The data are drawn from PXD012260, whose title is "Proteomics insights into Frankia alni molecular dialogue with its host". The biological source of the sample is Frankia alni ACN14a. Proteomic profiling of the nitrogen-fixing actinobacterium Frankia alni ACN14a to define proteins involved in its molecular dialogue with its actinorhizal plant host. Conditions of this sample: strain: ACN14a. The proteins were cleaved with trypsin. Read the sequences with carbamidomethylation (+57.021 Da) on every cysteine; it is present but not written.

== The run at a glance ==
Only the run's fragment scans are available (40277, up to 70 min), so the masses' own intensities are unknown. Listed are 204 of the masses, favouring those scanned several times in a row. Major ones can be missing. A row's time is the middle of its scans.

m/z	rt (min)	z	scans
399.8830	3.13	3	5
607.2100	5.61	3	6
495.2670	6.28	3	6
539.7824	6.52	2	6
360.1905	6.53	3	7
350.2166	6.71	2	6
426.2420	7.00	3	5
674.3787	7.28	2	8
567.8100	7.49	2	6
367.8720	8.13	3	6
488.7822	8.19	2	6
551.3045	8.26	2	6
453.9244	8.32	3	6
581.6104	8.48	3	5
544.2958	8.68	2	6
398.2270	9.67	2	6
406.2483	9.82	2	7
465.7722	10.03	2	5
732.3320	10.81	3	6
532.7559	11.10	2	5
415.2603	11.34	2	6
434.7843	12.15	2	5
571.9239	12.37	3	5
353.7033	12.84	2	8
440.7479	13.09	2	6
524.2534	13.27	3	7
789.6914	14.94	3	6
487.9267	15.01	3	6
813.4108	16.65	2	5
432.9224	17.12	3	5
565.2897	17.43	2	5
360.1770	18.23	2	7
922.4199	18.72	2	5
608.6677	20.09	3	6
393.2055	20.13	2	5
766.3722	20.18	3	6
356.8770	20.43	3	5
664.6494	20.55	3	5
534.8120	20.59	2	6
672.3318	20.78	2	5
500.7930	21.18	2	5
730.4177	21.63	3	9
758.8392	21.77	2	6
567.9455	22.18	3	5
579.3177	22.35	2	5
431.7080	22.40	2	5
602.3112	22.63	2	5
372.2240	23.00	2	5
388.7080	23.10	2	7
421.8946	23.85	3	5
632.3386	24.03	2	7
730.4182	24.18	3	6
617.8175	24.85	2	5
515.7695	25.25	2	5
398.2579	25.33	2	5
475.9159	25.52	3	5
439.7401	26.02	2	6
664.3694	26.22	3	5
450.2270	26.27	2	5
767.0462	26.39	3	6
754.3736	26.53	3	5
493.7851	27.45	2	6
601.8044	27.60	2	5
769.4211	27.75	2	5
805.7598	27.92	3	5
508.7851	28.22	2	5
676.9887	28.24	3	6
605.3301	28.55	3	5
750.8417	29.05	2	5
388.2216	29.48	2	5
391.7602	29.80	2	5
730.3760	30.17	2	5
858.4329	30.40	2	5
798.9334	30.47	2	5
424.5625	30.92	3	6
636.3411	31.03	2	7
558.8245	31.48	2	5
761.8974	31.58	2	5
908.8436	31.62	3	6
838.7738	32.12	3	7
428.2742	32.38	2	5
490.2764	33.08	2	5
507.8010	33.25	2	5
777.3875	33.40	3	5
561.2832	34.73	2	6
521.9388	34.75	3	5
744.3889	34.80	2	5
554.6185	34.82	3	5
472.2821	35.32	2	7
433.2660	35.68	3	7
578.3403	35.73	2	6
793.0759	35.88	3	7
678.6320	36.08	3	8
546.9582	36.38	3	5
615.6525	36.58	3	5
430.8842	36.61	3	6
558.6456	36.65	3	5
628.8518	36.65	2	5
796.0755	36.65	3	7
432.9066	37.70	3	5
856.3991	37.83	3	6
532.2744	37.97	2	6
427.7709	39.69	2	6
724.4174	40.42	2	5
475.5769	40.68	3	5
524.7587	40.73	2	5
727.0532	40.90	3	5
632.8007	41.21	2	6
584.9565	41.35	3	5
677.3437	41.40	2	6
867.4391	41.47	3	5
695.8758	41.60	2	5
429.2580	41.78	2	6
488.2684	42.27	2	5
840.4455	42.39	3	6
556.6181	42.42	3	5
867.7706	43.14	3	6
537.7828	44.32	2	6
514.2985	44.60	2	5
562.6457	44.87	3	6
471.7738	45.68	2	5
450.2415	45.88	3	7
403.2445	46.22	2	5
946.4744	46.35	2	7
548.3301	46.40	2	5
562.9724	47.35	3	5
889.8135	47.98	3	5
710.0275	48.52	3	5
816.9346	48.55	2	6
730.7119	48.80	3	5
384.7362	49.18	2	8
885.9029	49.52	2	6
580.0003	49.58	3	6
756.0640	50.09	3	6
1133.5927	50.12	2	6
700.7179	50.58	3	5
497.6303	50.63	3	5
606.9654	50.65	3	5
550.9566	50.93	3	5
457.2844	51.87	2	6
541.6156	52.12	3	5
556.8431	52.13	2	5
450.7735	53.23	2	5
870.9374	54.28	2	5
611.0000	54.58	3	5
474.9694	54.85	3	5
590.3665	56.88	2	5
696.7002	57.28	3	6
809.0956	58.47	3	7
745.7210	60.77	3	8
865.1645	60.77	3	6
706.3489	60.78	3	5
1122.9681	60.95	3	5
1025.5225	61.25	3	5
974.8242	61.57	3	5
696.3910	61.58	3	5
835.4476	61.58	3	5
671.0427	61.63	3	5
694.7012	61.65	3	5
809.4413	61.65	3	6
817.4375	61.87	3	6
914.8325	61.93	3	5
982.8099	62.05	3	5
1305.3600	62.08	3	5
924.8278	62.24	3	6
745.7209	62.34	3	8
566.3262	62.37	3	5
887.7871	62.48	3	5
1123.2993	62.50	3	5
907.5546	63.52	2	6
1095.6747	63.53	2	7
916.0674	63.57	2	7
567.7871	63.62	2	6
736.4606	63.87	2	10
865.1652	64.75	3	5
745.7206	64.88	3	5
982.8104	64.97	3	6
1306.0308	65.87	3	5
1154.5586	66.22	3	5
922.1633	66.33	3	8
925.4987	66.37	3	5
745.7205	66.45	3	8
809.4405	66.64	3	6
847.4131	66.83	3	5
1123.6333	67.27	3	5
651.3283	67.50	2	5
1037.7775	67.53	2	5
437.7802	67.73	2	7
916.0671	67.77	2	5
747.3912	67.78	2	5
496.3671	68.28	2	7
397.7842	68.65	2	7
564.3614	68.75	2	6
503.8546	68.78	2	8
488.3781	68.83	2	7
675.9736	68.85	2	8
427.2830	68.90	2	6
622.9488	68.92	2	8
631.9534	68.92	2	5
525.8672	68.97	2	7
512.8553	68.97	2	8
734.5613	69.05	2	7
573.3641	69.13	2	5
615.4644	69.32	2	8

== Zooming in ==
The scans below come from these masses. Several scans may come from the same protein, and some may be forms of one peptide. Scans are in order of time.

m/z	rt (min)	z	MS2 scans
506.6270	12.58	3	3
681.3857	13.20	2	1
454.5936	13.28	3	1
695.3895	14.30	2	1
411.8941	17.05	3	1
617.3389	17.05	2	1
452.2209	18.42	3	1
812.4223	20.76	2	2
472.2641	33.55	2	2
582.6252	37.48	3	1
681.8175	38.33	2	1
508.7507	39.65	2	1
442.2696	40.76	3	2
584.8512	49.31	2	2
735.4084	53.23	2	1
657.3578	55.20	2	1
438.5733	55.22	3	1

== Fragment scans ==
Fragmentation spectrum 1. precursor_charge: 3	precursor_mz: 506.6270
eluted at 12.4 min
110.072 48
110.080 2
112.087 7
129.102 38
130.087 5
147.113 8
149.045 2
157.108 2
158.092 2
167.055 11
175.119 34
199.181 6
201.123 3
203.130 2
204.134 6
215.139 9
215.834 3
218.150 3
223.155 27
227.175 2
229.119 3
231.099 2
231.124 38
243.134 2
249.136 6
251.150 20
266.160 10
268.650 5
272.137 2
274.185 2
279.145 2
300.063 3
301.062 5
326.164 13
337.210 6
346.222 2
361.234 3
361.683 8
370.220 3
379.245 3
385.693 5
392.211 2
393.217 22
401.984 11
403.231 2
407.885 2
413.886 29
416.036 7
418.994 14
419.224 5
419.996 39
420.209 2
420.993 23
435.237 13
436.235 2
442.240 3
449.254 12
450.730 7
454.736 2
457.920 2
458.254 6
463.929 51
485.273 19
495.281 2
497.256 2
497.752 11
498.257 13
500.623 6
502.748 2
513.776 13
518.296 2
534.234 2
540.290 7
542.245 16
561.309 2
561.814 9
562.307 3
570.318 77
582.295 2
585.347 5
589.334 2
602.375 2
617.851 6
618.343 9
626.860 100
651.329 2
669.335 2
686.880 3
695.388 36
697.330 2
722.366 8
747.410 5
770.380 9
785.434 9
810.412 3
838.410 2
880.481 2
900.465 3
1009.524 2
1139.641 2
Marked peaks: H immonium at 110.07, R-17 immonium at 112.09, y1-18 at 157.11, y1-17 at 158.09, y1 at 175.12, int(II-28) at 199.18, int(SL) at 201.12, int(IE-28) at 215.14, int(HI-28) at 223.16, int(II) at 227.18, int(IE) at 243.13, b2-17 at 249.14, int(HI) at 251.15, b2 at 266.16, b3-18 at 361.23, y6^2 at 370.22, b3 at 379.25, y8^2 at 449.25, y12^3 at 463.93, b9-18^2 at 485.27, precursor-18^3 at 500.62, y9^2 at 513.78, y10-18^2 at 561.31, y10^2 at 570.32, y5-17 at 585.35, y5 at 602.38, y11-18^2 at 617.85, y11-17^2 at 618.34, y11^2 at 626.86, y12-17^2 at 686.88, y12^2 at 695.39, y8-17 at 880.48, y9-17 at 1009.52, y10 at 1139.64
Candidates: {"KHIIESAHASLRR": "99%"}
Protein: Potassium channel beta chain (FRAAL5130, Q0RFH3)

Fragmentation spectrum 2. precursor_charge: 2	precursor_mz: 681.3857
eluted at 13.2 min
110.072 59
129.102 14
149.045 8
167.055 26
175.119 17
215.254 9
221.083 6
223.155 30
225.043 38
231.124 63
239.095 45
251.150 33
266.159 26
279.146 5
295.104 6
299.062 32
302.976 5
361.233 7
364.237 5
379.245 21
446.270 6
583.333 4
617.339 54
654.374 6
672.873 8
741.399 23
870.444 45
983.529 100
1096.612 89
Relative to scan 1, this peptide measures about 156.10 Da lighter. The peaks in common include that scan's b2, b3 and y1. Moved by the same mass, divided by the ion's charge: scan 1's y5 to 446.27 (y4 here), y10 to 983.53 (y9 here), y12^2 to 617.34 (y11^2 here).
Marked peaks: H immonium at 110.07, y1 at 175.12, int(HI-28) at 223.16, int(HI) at 251.15, b2 at 266.16, b3-18 at 361.23, int(HII) at 364.24, b3 at 379.25, y4 at 446.27, y5 at 583.33, y11^2 at 617.34, y6 at 654.37, precursor-17^2 at 672.87, y7 at 741.40, y8 at 870.44, y9 at 983.53, y10 at 1096.61
Candidates: {"KHIIESAHASLR": "99%"}
Protein: Potassium channel beta chain (FRAAL5130, Q0RFH3)

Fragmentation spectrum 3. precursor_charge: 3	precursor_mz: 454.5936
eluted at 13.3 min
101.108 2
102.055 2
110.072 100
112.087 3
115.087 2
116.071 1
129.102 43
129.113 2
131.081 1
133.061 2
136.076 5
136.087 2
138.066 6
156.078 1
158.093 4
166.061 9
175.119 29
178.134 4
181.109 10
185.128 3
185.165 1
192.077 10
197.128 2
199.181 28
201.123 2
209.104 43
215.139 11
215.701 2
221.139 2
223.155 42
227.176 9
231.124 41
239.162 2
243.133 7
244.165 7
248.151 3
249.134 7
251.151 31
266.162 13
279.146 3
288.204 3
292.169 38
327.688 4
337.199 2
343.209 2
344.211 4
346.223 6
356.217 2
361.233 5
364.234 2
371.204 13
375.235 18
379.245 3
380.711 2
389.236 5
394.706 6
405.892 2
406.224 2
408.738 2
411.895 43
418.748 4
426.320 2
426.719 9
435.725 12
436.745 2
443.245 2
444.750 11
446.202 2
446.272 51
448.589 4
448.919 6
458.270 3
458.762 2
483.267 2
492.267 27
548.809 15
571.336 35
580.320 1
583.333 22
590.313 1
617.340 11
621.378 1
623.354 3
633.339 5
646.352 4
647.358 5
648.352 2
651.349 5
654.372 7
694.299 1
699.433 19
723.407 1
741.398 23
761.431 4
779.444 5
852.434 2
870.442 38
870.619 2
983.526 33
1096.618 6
The same neutral mass as scan 2, in a different charge state and at about the same time. Shared peaks include that scan's y4, y5, y6, y7, y8, y9, y10 and y11^2.
Marked peaks: a1 at 101.11, E immonium at 102.06, H immonium at 110.07, R-17 immonium at 112.09, R immonium at 129.11, y1-17 at 158.09, y1 at 175.12, int(AH-28) at 181.11, int(II-28) at 199.18, int(SL) at 201.12, int(AH) at 209.10, int(IE-28) at 215.14, int(HI-28) at 223.16, int(II) at 227.18, int(IE) at 243.13, b2-18 at 248.15, b2-17 at 249.13, int(HI) at 251.15, b2 at 266.16, y2 at 288.20, y5^2 at 292.17, y6^2 at 327.69, int(IIE) at 356.22, b3-18 at 361.23, int(HII) at 364.23, y7^2 at 371.20, y3 at 375.24, b3 at 379.25, y11^3 at 411.90, y8-18^2 at 426.72, y8^2 at 435.73, y4 at 446.27, precursor-18^3 at 448.59, precursor-17^3 at 448.92, y9-18^2 at 483.27, y9^2 at 492.27, y10^2 at 548.81, y5 at 583.33, y11^2 at 617.34, b5 at 621.38, y6 at 654.37, y7 at 741.40, b7-18 at 761.43, b7 at 779.44, y8-18 at 852.43, y8 at 870.44, y9 at 983.53, y10 at 1096.62
Candidates: {"KHIIESAHASLR": "99%"}
Protein: Potassium channel beta chain (FRAAL5130, Q0RFH3)

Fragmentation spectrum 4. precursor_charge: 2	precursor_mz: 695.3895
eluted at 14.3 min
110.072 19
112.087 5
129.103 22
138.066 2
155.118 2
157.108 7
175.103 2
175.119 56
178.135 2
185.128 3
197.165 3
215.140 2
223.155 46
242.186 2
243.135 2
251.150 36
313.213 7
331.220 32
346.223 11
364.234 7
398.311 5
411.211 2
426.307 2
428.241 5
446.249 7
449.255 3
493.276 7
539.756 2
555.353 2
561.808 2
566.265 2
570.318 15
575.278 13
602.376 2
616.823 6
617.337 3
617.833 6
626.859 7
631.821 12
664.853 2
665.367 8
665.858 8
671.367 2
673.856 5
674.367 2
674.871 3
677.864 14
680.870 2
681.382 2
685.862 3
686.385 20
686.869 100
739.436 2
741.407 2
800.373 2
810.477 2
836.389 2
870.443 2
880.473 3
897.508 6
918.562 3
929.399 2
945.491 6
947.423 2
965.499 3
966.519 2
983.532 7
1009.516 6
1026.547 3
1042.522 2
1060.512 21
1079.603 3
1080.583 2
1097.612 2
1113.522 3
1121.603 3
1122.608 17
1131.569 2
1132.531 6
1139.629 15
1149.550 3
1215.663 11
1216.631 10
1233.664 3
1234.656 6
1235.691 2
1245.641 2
Relative to scan 1, the neutral mass is about 128.09 Da lighter. Recurring here: that scan's y1, y5, y8^2, y10, y10^2 and y11^2. Moved by the same mass: scan 1's b3 to 251.15 (b2 here).
Marked peaks: H immonium at 110.07, R-17 immonium at 112.09, y1-18 at 157.11, y1 at 175.12, int(IE-28) at 215.14, a2 at 223.16, int(IE) at 243.14, b2 at 251.15, y2 at 331.22, b3-18 at 346.22, b3 at 364.23, y8^2 at 449.26, b4 at 493.28, y10-17^2 at 561.81, y10^2 at 570.32, y5 at 602.38, y11^2 at 626.86, precursor-18^2 at 686.39, precursor-17^2 at 686.87, y6 at 739.44, y7 at 810.48, y8-17 at 880.47, y8 at 897.51, y9-17 at 1009.52, y9 at 1026.55, y10-17 at 1122.61, y10 at 1139.63, b11 at 1215.66, y11-17 at 1235.69
Candidates: {"HIIESAHASLRR": "99%"}
Protein: Potassium channel beta chain (FRAAL5130, Q0RFH3)
Probable second peptide in the scan: KIAIETSSDDRR/2 at m/z 695.87, with b2 at 242.19, b4 at 426.31, y3 at 446.25, b5 at 555.35, y7 at 836.39, b9 at 945.49, b10 at 1060.51, y10 at 1149.55

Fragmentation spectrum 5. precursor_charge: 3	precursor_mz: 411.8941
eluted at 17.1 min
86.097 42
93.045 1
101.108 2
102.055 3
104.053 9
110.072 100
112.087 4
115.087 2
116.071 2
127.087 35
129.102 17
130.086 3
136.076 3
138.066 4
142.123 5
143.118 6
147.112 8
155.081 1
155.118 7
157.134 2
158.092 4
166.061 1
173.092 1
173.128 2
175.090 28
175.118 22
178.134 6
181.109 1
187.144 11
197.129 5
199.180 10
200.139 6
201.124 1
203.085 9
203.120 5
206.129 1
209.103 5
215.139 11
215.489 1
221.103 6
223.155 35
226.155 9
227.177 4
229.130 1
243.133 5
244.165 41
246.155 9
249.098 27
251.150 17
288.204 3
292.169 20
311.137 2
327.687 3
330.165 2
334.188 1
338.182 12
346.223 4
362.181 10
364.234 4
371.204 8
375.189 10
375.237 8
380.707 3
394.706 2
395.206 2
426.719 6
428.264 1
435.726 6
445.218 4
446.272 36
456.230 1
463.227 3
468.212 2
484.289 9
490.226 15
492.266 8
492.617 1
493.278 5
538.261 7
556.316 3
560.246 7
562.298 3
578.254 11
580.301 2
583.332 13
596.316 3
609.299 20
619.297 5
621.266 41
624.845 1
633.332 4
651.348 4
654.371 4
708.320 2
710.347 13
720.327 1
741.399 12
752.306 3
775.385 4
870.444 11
Compared with scan 2, this peptide measures about 128.10 Da lighter. The peaks in common include that scan's y1, y4, y5, y6, y7 and y8. Moved by the same mass: that scan's b3 to 251.15 (b2 here).
Marked peaks: L/I immonium at 86.10, E immonium at 102.06, H immonium at 110.07, R-17 immonium at 112.09, y1-17 at 158.09, int(SL-28) at 173.13, y1 at 175.12, int(AH-28) at 181.11, int(II-28) at 199.18, int(SL) at 201.12, int(AH) at 209.10, int(IE-28) at 215.14, a2 at 223.16, int(II) at 227.18, int(IE) at 243.13, b2 at 251.15, y2 at 288.20, y5^2 at 292.17, y6^2 at 327.69, int(IES) at 330.17, b3-18 at 346.22, b3 at 364.23, y7^2 at 371.20, y3 at 375.24, b7^2 at 394.71, y8-18^2 at 426.72, y4-18 at 428.26, y8^2 at 435.73, y4 at 446.27, y9^2 at 492.27, b4 at 493.28, b5-18 at 562.30, y5 at 583.33, b6-18 at 633.33, b6 at 651.35, y6 at 654.37, y7 at 741.40, y8 at 870.44
Candidates: {"HIIESAHASLR": "99%"}
Protein: Potassium channel beta chain (FRAAL5130, Q0RFH3)

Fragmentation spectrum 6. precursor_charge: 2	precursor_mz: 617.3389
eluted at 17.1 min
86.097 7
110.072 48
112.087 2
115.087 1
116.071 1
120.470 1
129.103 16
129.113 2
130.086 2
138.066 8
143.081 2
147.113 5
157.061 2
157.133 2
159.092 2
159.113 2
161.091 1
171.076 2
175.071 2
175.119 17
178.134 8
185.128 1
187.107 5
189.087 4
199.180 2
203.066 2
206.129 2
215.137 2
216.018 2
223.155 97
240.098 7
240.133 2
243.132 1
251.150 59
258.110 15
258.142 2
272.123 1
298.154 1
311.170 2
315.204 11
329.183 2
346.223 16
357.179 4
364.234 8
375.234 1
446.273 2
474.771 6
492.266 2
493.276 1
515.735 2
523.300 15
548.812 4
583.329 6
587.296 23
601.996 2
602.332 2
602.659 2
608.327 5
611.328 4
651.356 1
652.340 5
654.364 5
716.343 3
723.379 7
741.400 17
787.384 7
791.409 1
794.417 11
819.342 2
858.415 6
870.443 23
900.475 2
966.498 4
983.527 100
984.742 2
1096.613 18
Same neutral mass as scan 5, in a different charge state and at about the same time. The peaks in common include scan 5's y1, y3, y4, y5, y6, y7, y8 and y9^2.
Marked peaks: L/I immonium at 86.10, H immonium at 110.07, R-17 immonium at 112.09, R immonium at 129.11, y1 at 175.12, int(IE-28) at 215.14, a2 at 223.16, int(IE) at 243.13, b2 at 251.15, b3-18 at 346.22, b3 at 364.23, y3 at 375.23, y4 at 446.27, y9^2 at 492.27, b4 at 493.28, y10^2 at 548.81, y5 at 583.33, precursor-18^2 at 608.33, y6 at 654.36, y7 at 741.40, y8 at 870.44, y9-17 at 966.50, y9 at 983.53, y10 at 1096.61
Candidates: {"HIIESAHASLR": "99%"}
Protein: Potassium channel beta chain (FRAAL5130, Q0RFH3)

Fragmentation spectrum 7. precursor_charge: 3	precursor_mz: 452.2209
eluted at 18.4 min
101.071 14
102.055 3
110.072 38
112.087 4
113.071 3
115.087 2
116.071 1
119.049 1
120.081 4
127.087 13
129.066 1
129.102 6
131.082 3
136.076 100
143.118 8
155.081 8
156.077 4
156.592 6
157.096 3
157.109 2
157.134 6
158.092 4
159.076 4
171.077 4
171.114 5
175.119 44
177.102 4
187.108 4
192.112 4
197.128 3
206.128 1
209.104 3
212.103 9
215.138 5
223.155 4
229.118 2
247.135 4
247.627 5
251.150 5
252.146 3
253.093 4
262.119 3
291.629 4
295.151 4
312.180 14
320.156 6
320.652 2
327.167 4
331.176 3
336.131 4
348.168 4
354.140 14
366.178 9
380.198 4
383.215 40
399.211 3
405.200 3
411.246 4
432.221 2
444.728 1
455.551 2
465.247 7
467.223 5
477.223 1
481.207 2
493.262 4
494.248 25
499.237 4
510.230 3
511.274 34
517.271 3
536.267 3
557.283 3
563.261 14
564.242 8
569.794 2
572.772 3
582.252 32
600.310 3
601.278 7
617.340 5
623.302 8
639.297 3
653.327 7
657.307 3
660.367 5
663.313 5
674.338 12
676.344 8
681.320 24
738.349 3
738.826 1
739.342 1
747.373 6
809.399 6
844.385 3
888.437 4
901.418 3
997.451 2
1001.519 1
Marked peaks: Q immonium at 101.07, H immonium at 110.07, R-17 immonium at 112.09, Y immonium at 136.08, y2^2 at 156.59, y1-18 at 157.11, y1-17 at 158.09, y1 at 175.12, y3^2 at 192.11, int(AH) at 209.10, int(HL-28) at 223.16, int(LD) at 229.12, y4-17^2 at 247.63, int(HL) at 251.15, int(DH) at 253.09, b5^2 at 291.63, y2-17 at 295.15, y2 at 312.18, b3-18 at 336.13, b3 at 354.14, int(DHL) at 366.18, y9^3 at 380.20, y3 at 383.22, int(HLDV) at 465.25, b4 at 467.22, int(DHLD) at 481.21, y4-18 at 493.26, y4-17 at 494.25, y4 at 511.27, b5-18 at 564.24, y9^2 at 569.79, b5 at 582.25, a6 at 653.33, y5-17 at 657.31, b6-18 at 663.31, y5 at 674.34, b6 at 681.32, b7 at 844.39, y7 at 888.44, y8 at 1001.52
Candidates: {"TDHLDVYQAHR": "99%"}
Protein: Potassium channel beta chain (FRAAL5130, Q0RFH3)

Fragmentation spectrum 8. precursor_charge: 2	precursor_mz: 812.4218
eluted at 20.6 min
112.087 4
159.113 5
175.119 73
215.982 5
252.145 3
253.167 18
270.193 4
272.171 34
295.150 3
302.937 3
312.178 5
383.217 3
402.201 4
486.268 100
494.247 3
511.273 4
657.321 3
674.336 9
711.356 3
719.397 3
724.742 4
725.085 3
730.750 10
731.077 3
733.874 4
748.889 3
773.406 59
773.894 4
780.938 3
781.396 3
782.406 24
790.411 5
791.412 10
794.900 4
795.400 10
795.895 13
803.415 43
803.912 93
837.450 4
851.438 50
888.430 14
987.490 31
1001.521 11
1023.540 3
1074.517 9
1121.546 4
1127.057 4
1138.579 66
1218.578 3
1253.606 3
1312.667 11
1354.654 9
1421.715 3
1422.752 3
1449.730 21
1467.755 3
Against scan 7, this peptide measures about 269.19 Da heavier. The peaks in common include scan 7's y1, y2, y3, y4, y5, y7 and y8. Shifted by that mass: that scan's b5 to 851.44 (b7 here).
Marked peaks: R-17 immonium at 112.09, y1 at 175.12, b2-17 at 253.17, b2 at 270.19, y2-17 at 295.15, y2 at 312.18, y3 at 383.22, b4 at 486.27, y4-17 at 494.25, y4 at 511.27, y5 at 674.34, y6 at 773.41, precursor-18^2 at 803.42, precursor-17^2 at 803.91, b7 at 851.44, y7 at 888.43, y8 at 1001.52, y9-17 at 1121.55, y9 at 1138.58, y10 at 1253.61, b11 at 1312.67, y11 at 1354.65, b12 at 1449.73
Candidates: {"LRTDHLDVYQAHR": "99%"}
Protein: Potassium channel beta chain (FRAAL5130, Q0RFH3)

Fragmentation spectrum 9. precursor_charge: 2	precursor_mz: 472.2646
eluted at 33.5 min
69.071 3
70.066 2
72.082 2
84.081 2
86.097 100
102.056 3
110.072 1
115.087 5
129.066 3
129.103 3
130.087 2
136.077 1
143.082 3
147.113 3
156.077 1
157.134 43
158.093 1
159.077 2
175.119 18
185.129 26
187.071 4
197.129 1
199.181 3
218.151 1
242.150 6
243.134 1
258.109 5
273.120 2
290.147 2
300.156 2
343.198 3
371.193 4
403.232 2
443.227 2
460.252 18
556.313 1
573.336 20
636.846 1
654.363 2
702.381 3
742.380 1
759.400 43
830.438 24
Marked peaks: L/I immonium at 86.10, E immonium at 102.06, int(AG) at 129.07, a2 at 157.13, y1-17 at 158.09, int(GE-28) at 159.08, y1 at 175.12, b2 at 185.13, int(GE) at 187.07, b3 at 242.15, int(EL) at 243.13, int(AGE) at 258.11, y2-17 at 273.12, y2 at 290.15, int(GEL) at 300.16, a4 at 343.20, b4 at 371.19, y3 at 403.23, y4-17 at 443.23, y4 at 460.25, y5-17 at 556.31, y5 at 573.34, y6 at 702.38, y7-17 at 742.38, y7 at 759.40, y8 at 830.44
Candidates: {"IAGELGLDR": "99%"}
Protein: Potassium channel beta chain (FRAAL5130, Q0RFH3)

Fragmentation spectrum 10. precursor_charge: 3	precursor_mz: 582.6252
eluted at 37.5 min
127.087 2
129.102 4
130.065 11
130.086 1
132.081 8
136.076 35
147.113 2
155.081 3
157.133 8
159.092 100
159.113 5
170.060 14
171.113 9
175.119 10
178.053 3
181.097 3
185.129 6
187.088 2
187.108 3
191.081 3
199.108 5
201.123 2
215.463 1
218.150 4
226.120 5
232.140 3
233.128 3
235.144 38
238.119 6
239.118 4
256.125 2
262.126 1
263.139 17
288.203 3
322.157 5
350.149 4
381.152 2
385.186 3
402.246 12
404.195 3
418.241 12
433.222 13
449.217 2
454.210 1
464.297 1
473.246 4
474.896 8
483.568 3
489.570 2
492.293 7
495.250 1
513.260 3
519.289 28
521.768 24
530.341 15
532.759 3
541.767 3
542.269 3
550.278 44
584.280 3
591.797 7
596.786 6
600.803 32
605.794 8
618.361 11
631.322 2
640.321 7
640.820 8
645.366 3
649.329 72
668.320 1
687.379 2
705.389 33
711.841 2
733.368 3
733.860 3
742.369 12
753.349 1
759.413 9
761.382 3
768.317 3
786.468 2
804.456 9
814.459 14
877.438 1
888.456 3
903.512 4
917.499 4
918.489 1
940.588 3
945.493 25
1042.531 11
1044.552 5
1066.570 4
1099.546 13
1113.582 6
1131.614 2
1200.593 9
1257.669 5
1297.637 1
Marked peaks: int(GP-28) at 127.09, Y immonium at 136.08, int(GP) at 155.08, W immonium at 159.09, int(GL) at 171.11, y1 at 175.12, int(PT-18) at 181.10, int(PT) at 199.11, y2 at 232.14, a2 at 235.14, b2 at 263.14, int(YW-28) at 322.16, int(YW) at 350.15, int(WPT) at 385.19, y4 at 402.25, y13^3 at 433.22, b3 at 449.22, y9^2 at 473.25, y14^3 at 495.25, y10-17^2 at 513.26, y10^2 at 521.77, y5 at 530.34, y11-17^2 at 541.77, y11-17^2 isotope at 542.27, y11^2 at 550.28, y12-18^2 at 591.80, y12^2 at 600.80, y13-18^2 at 640.32, y13-17^2 at 640.82, y6 at 645.37, y13^2 at 649.33, y14-18^2 at 733.37, y14-17^2 at 733.86, y14^2 at 742.37, y7 at 759.41, y8 at 888.46, y10 at 1042.53, y11 at 1099.55, y12 at 1200.59, y13 at 1297.64
Candidates: {"VYWPTGPGENDKGLGR": "99%"}
Protein: Potassium channel beta chain (FRAAL5130, Q0RFH3)

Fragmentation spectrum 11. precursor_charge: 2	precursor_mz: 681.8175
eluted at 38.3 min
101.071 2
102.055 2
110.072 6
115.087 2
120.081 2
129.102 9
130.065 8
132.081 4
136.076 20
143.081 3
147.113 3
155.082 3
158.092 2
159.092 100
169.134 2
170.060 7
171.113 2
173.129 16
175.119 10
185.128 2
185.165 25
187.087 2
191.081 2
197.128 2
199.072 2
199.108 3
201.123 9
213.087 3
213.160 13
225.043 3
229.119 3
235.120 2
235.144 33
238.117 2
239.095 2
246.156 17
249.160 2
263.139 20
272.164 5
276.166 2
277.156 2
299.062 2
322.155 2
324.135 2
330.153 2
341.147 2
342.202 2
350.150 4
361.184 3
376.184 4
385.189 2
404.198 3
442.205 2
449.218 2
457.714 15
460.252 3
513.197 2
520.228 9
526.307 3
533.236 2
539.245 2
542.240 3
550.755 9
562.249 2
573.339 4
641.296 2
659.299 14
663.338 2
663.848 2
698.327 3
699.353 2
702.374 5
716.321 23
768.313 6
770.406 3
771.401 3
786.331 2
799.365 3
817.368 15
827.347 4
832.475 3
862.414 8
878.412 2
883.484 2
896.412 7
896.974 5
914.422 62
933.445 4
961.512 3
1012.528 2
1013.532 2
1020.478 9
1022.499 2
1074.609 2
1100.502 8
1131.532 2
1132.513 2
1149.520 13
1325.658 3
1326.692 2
Compared with scan 10, the neutral mass is about 383.23 Da lighter. Shared peaks include scan 10's b2 and b3. Shifted by that mass, divided by the ion's charge: scan 10's y5 to 147.11 (y1 here), y7 to 376.18 (y3 here), y10 to 659.30 (y6 here), y10^2 to 330.15 (y6^2 here), y11 to 716.32 (y7 here).
Marked peaks: E immonium at 102.06, y1-18 at 129.10, Y immonium at 136.08, y1 at 147.11, int(GP) at 155.08, W immonium at 159.09, int(PT-28) at 171.11, int(PT) at 199.11, a2 at 235.14, b2 at 263.14, y6^2 at 330.15, int(GPGE) at 341.15, y7-17^2 at 350.15, y3 at 376.18, int(WPT) at 385.19, int(WPTG) at 442.21, b3 at 449.22, y9^2 at 457.71, int(PGEND) at 513.20, int(PTGPGE) at 539.25, y10-17^2 at 542.24, y10^2 at 550.76, y5 at 562.25, y6 at 659.30, y7 at 716.32, y8-18 at 799.37, y8 at 817.37, y9-18 at 896.41, y9 at 914.42, y10 at 1100.50
Candidates: {"VYWPTGPGENDK": "99%"}
Protein: Potassium channel beta chain (FRAAL5130, Q0RFH3)

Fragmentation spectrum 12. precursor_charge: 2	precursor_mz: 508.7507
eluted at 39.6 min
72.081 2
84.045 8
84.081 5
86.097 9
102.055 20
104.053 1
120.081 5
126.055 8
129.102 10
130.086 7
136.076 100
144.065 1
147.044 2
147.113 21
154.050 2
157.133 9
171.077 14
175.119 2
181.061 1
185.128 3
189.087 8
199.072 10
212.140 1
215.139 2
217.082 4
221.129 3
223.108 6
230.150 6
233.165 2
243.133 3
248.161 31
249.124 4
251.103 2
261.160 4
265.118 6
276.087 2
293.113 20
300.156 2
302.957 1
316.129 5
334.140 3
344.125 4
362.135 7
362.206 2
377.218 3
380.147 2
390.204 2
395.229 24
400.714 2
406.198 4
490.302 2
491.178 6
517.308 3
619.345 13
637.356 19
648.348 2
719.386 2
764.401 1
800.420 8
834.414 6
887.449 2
Marked peaks: E-18 immonium at 84.05, K-17 immonium at 84.08, L/I immonium at 86.10, a1 at 102.06, F immonium at 120.08, y1-18 at 129.10, y1-17 at 130.09, Y immonium at 136.08, y1 at 147.11, a2 at 189.09, b2-18 at 199.07, int(EL-28) at 215.14, b2 at 217.08, int(FT-28) at 221.13, int(SY-28) at 223.11, y2-18 at 230.15, int(LF-28) at 233.17, int(EL) at 243.13, y2 at 248.16, int(FT) at 249.12, int(SY) at 251.10, int(LF) at 261.16, int(YE-28) at 265.12, int(YE) at 293.11, b3-18 at 362.14, int(LFT) at 362.21, y3-18 at 377.22, b3 at 380.15, int(ELF) at 390.20, y3 at 395.23, y6^2 at 400.71, int(YEL) at 406.20, y4-18 at 490.30, b4-18 at 491.18, y5-18 at 619.35, y5 at 637.36, y6 at 800.42, y7 at 887.45
Candidates: {"ESYELFTK": "99%"}
Protein: Potassium channel beta chain (FRAAL5130, Q0RFH3)

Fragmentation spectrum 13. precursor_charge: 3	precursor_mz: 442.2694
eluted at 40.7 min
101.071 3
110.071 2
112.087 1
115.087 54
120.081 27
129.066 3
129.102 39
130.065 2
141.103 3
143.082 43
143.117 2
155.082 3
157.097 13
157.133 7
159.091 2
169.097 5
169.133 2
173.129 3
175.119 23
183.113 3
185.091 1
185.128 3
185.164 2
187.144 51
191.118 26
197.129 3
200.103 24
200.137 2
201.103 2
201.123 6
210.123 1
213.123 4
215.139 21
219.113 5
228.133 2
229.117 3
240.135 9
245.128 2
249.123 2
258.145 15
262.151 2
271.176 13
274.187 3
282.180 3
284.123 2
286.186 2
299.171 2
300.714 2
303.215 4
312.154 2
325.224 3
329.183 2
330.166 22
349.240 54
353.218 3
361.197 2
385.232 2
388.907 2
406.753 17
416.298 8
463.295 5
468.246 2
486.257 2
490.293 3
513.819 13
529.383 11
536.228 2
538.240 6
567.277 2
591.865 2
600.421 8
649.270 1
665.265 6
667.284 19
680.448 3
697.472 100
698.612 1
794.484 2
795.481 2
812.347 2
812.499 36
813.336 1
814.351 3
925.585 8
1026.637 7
Marked peaks: int(AG-28) at 101.07, R-17 immonium at 112.09, a2 at 115.09, int(AG) at 129.07, int(GV-28) at 129.10, int(PA-28) at 141.10, b2 at 143.08, int(GV) at 157.10, int(AL-28) at 157.13, int(PA) at 169.10, int(VT-28) at 173.13, y1 at 175.12, int(VT-18) at 183.11, int(AL) at 185.13, int(TL-28) at 187.14, int(TL-18) at 197.13, b3 at 200.10, y3-17^2 at 200.14, int(VT) at 201.12, int(TL) at 215.14, int(AGV) at 228.13, int(LD) at 229.12, int(GVT-18) at 240.14, int(GVT) at 258.15, a4 at 271.18, int(PAL) at 282.18, int(DPA) at 284.12, y2-17 at 286.19, b4 at 299.17, y5^2 at 300.71, y2 at 303.22, int(TLD-18) at 312.15, int(AGVT) at 329.18, int(TLD) at 330.17, y6^2 at 349.24, y7^2 at 406.75, y3 at 416.30, y8^2 at 463.30, y9^2 at 513.82, y4 at 529.38, y11^2 at 591.87, y5 at 600.42, y6-17 at 680.45, y6 at 697.47, y7-18 at 794.48, y7 at 812.50, y8 at 925.59, y9 at 1026.64
Candidates: {"AAGVTLDPALLKR": "99%"}
Protein: Potassium channel beta chain (FRAAL5130, Q0RFH3)

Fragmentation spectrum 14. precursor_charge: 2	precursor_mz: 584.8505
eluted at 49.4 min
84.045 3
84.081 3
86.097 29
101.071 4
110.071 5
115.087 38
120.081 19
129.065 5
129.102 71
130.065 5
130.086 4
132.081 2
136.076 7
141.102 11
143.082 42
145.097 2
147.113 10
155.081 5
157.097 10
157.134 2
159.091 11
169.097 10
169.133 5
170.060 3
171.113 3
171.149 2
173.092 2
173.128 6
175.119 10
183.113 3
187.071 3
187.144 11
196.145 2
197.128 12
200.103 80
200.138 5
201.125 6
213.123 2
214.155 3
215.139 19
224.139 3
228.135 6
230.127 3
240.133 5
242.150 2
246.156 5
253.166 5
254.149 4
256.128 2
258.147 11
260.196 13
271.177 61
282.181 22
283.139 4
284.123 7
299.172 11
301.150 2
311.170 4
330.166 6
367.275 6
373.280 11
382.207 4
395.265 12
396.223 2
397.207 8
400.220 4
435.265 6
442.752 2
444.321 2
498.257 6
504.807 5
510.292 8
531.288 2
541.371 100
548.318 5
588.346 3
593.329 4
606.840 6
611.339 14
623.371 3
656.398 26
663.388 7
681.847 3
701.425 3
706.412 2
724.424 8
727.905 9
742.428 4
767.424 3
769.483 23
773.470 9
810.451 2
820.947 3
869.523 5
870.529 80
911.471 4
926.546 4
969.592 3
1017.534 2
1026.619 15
Compared with scan 13, this peptide measures about 156.10 Da lighter. The peaks in common include scan 13's b2, b3 and b4. Moved by the same mass: that scan's y2 to 147.11 (y1 here), y3 to 260.20 (y2 here), y4 to 373.28 (y3 here), y5 to 444.32 (y4 here), y6 to 541.37 (y5 here).
Marked peaks: K-17 immonium at 84.08, L/I immonium at 86.10, int(AG-28) at 101.07, a2 at 115.09, int(AG) at 129.07, y1-18 at 129.10, y1-17 at 130.09, int(PA-28) at 141.10, b2 at 143.08, y1 at 147.11, int(GV) at 157.10, int(PA) at 169.10, int(VT-28) at 173.13, int(VT-18) at 183.11, int(TL-28) at 187.14, int(TL-18) at 197.13, b3 at 200.10, int(VT) at 201.13, int(TL) at 215.14, int(AGV) at 228.14, int(GVT-18) at 240.13, int(GVT) at 258.15, y2 at 260.20, a4 at 271.18, int(PAL) at 282.18, int(DPA) at 284.12, b4 at 299.17, int(TLD) at 330.17, y3 at 373.28, b5-18 at 382.21, int(PALL) at 395.27, int(LDPA) at 397.21, b5 at 400.22, y4 at 444.32, y10-18^2 at 504.81, y5 at 541.37, y6 at 656.40, y7 at 769.48, y8 at 870.53, y9 at 969.59, y10 at 1026.62
Candidates: {"AAGVTLDPALLK": "99%"}
Protein: Potassium channel beta chain (FRAAL5130, Q0RFH3)

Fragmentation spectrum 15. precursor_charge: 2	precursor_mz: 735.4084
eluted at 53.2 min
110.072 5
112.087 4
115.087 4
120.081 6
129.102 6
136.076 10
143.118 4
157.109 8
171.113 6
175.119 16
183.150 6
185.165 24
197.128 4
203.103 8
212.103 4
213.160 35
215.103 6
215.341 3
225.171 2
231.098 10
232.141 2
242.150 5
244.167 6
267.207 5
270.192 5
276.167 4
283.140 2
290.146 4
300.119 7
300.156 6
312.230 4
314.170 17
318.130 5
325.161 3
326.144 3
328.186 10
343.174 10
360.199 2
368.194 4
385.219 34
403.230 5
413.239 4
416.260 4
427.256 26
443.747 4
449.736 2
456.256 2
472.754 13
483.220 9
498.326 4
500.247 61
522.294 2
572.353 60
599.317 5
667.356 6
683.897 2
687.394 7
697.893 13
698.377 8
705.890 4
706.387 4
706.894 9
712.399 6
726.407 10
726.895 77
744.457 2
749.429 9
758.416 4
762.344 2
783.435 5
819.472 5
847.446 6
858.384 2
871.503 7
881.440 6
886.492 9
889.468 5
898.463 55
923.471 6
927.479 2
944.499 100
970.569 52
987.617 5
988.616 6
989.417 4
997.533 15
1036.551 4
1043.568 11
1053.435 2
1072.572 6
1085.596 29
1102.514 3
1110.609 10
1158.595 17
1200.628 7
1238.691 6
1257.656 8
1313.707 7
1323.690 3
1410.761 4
Marked peaks: R-17 immonium at 112.09, int(VL-28) at 185.17, int(VL) at 213.16, int(DV) at 215.10, y2 at 232.14, int(IQ) at 242.15, b2 at 270.19, int(LAD) at 300.16, int(DVL) at 328.19, y3-17 at 343.17, y3 at 360.20, b3-17 at 368.19, b3 at 385.22, b8^2 at 449.74, y4-17 at 456.26, b4-17 at 483.22, b4 at 500.25, y5 at 572.35, b5 at 599.32, b12^2 at 697.89, b6 at 712.40, precursor-18^2 at 726.41, precursor-17^2 at 726.90, y7 at 758.42, b7 at 783.44, y8 at 871.50, b8-17 at 881.44, b8 at 898.46, y9 at 970.57, b9 at 997.53, y10 at 1085.60, b10 at 1110.61, y11 at 1200.63, y12 at 1313.71
Candidates: {"RIDDVLADVIQRG": "99%"}
Protein: Potassium channel beta chain (FRAAL5130, Q0RFH3)

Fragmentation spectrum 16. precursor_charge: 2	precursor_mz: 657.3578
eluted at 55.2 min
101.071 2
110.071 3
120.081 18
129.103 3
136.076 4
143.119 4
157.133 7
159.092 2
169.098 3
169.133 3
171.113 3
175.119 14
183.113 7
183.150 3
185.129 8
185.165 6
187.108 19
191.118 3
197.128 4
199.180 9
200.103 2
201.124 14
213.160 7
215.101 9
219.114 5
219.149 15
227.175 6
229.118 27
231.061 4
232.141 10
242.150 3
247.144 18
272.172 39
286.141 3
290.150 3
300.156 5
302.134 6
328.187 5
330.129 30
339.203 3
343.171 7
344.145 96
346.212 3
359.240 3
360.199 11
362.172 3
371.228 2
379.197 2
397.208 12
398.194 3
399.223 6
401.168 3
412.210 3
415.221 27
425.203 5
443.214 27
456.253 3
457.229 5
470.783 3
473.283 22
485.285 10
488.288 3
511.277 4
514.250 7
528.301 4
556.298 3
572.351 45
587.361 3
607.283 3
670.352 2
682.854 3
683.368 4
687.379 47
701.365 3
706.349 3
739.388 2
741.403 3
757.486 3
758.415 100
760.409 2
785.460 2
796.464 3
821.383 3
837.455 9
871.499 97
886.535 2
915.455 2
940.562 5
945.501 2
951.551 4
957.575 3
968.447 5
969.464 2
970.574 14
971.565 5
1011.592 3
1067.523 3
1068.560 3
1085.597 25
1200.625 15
Compared with scan 15, the neutral mass is about 156.10 Da lighter. Recurring here: that scan's y2, y3, y5, y7, y8, y9, y10 and y11. Moved by the same mass: that scan's b3 to 229.12 (b2 here), b4 to 344.15 (b3 here), b5 to 443.21 (b4 here), b6 to 556.30 (b5 here).
Marked peaks: Q immonium at 101.07, int(LA-28) at 157.13, int(LA) at 185.13, int(VL-28) at 185.17, int(DV-28) at 187.11, a2 at 201.12, int(VL) at 213.16, int(DV) at 215.10, b2 at 229.12, int(DD) at 231.06, y2 at 232.14, int(IQ) at 242.15, int(ADV) at 286.14, int(LAD) at 300.16, int(DVL) at 328.19, int(DDV) at 330.13, y3-17 at 343.17, b3 at 344.15, y3 at 360.20, int(DVLA) at 399.22, a4 at 415.22, b4-18 at 425.20, b4 at 443.21, y4-17 at 456.25, y4 at 473.28, a5 at 528.30, b5 at 556.30, y5 at 572.35, y6-17 at 670.35, y6 at 687.38, y7 at 758.42, y8 at 871.50, y9 at 970.57, y10-17 at 1068.56, y10 at 1085.60, y11 at 1200.63
Candidates: {"IDDVLADVIQRG": "99%"}
Protein: Potassium channel beta chain (FRAAL5130, Q0RFH3)

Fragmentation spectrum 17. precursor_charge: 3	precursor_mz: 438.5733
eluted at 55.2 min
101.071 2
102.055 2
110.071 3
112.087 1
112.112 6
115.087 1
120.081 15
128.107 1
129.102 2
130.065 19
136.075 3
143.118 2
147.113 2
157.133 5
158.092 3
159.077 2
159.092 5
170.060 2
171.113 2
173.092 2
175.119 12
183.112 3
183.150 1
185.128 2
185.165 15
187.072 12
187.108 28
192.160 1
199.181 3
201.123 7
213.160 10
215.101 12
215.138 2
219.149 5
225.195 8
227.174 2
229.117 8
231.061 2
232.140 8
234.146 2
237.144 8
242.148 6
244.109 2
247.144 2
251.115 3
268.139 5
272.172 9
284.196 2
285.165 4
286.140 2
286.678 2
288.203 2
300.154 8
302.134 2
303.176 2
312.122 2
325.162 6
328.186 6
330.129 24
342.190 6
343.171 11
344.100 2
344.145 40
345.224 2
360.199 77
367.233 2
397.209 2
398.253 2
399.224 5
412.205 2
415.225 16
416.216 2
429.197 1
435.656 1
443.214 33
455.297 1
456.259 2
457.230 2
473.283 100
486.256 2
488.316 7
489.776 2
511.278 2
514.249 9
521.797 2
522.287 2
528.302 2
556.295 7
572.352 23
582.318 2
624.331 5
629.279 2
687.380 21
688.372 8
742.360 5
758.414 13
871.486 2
Same neutral mass as scan 16, in a different charge state and at about the same time. Recurring here: that scan's b4, b5, y2, y3, y4, y5, y6 and y7.
Marked peaks: Q immonium at 101.07, R-17 immonium at 112.09, int(LA-28) at 157.13, int(AD-28) at 159.08, int(LA) at 185.13, int(VL-28) at 185.17, int(AD) at 187.07, int(DV-28) at 187.11, a2 at 201.12, int(VL) at 213.16, int(DV) at 215.10, b2 at 229.12, int(DD) at 231.06, y2 at 232.14, y4^2 at 237.14, int(IQ) at 242.15, int(VLA) at 284.20, int(QR) at 285.17, int(ADV) at 286.14, y5^2 at 286.68, int(LAD) at 300.15, int(DVL) at 328.19, int(DDV) at 330.13, y3-18 at 342.19, y3-17 at 343.17, b3 at 344.15, y3 at 360.20, int(IQR) at 398.25, int(DVLA) at 399.22, b4 at 443.21, y4-17 at 456.26, y4 at 473.28, a5 at 528.30, b5 at 556.30, y5 at 572.35, y6 at 687.38, b7 at 742.36, y7 at 758.41
Candidates: {"IDDVLADVIQRG": "99%"}
Protein: Potassium channel beta chain (FRAAL5130, Q0RFH3)

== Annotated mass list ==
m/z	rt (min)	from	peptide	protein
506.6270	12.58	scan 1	KHIIESAHASLRR	Potassium channel beta chain (Q0RFH3)
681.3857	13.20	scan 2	KHIIESAHASLR	Potassium channel beta chain (Q0RFH3)
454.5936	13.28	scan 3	KHIIESAHASLR	Potassium channel beta chain (Q0RFH3)
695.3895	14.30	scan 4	HIIESAHASLRR	Potassium channel beta chain (Q0RFH3)
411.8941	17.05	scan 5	HIIESAHASLR	Potassium channel beta chain (Q0RFH3)
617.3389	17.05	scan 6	HIIESAHASLR	Potassium channel beta chain (Q0RFH3)
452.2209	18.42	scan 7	TDHLDVYQAHR	Potassium channel beta chain (Q0RFH3)
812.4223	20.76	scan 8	LRTDHLDVYQAHR	Potassium channel beta chain (Q0RFH3)
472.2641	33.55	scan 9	IAGELGLDR	Potassium channel beta chain (Q0RFH3)
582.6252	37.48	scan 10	VYWPTGPGENDKGLGR	Potassium channel beta chain (Q0RFH3)
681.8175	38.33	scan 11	VYWPTGPGENDK	Potassium channel beta chain (Q0RFH3)
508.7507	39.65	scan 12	ESYELFTK	Potassium channel beta chain (Q0RFH3)
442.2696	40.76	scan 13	AAGVTLDPALLKR	Potassium channel beta chain (Q0RFH3)
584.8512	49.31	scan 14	AAGVTLDPALLK	Potassium channel beta chain (Q0RFH3)
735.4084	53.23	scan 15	RIDDVLADVIQRG	Potassium channel beta chain (Q0RFH3)
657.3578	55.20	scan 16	IDDVLADVIQRG	Potassium channel beta chain (Q0RFH3)
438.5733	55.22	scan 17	IDDVLADVIQRG	Potassium channel beta chain (Q0RFH3)

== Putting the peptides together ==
- Scans 1, 2, 3, 4, 5, 6, 7, 8, 9, 10, 11, 12, 13, 14, 15, 16 and 17: 14 peptides of Potassium channel beta chain (FRAAL5130, Q0RFH3). These scans cover residues 73-122, 164-172 and 297-321 of its 321 residues.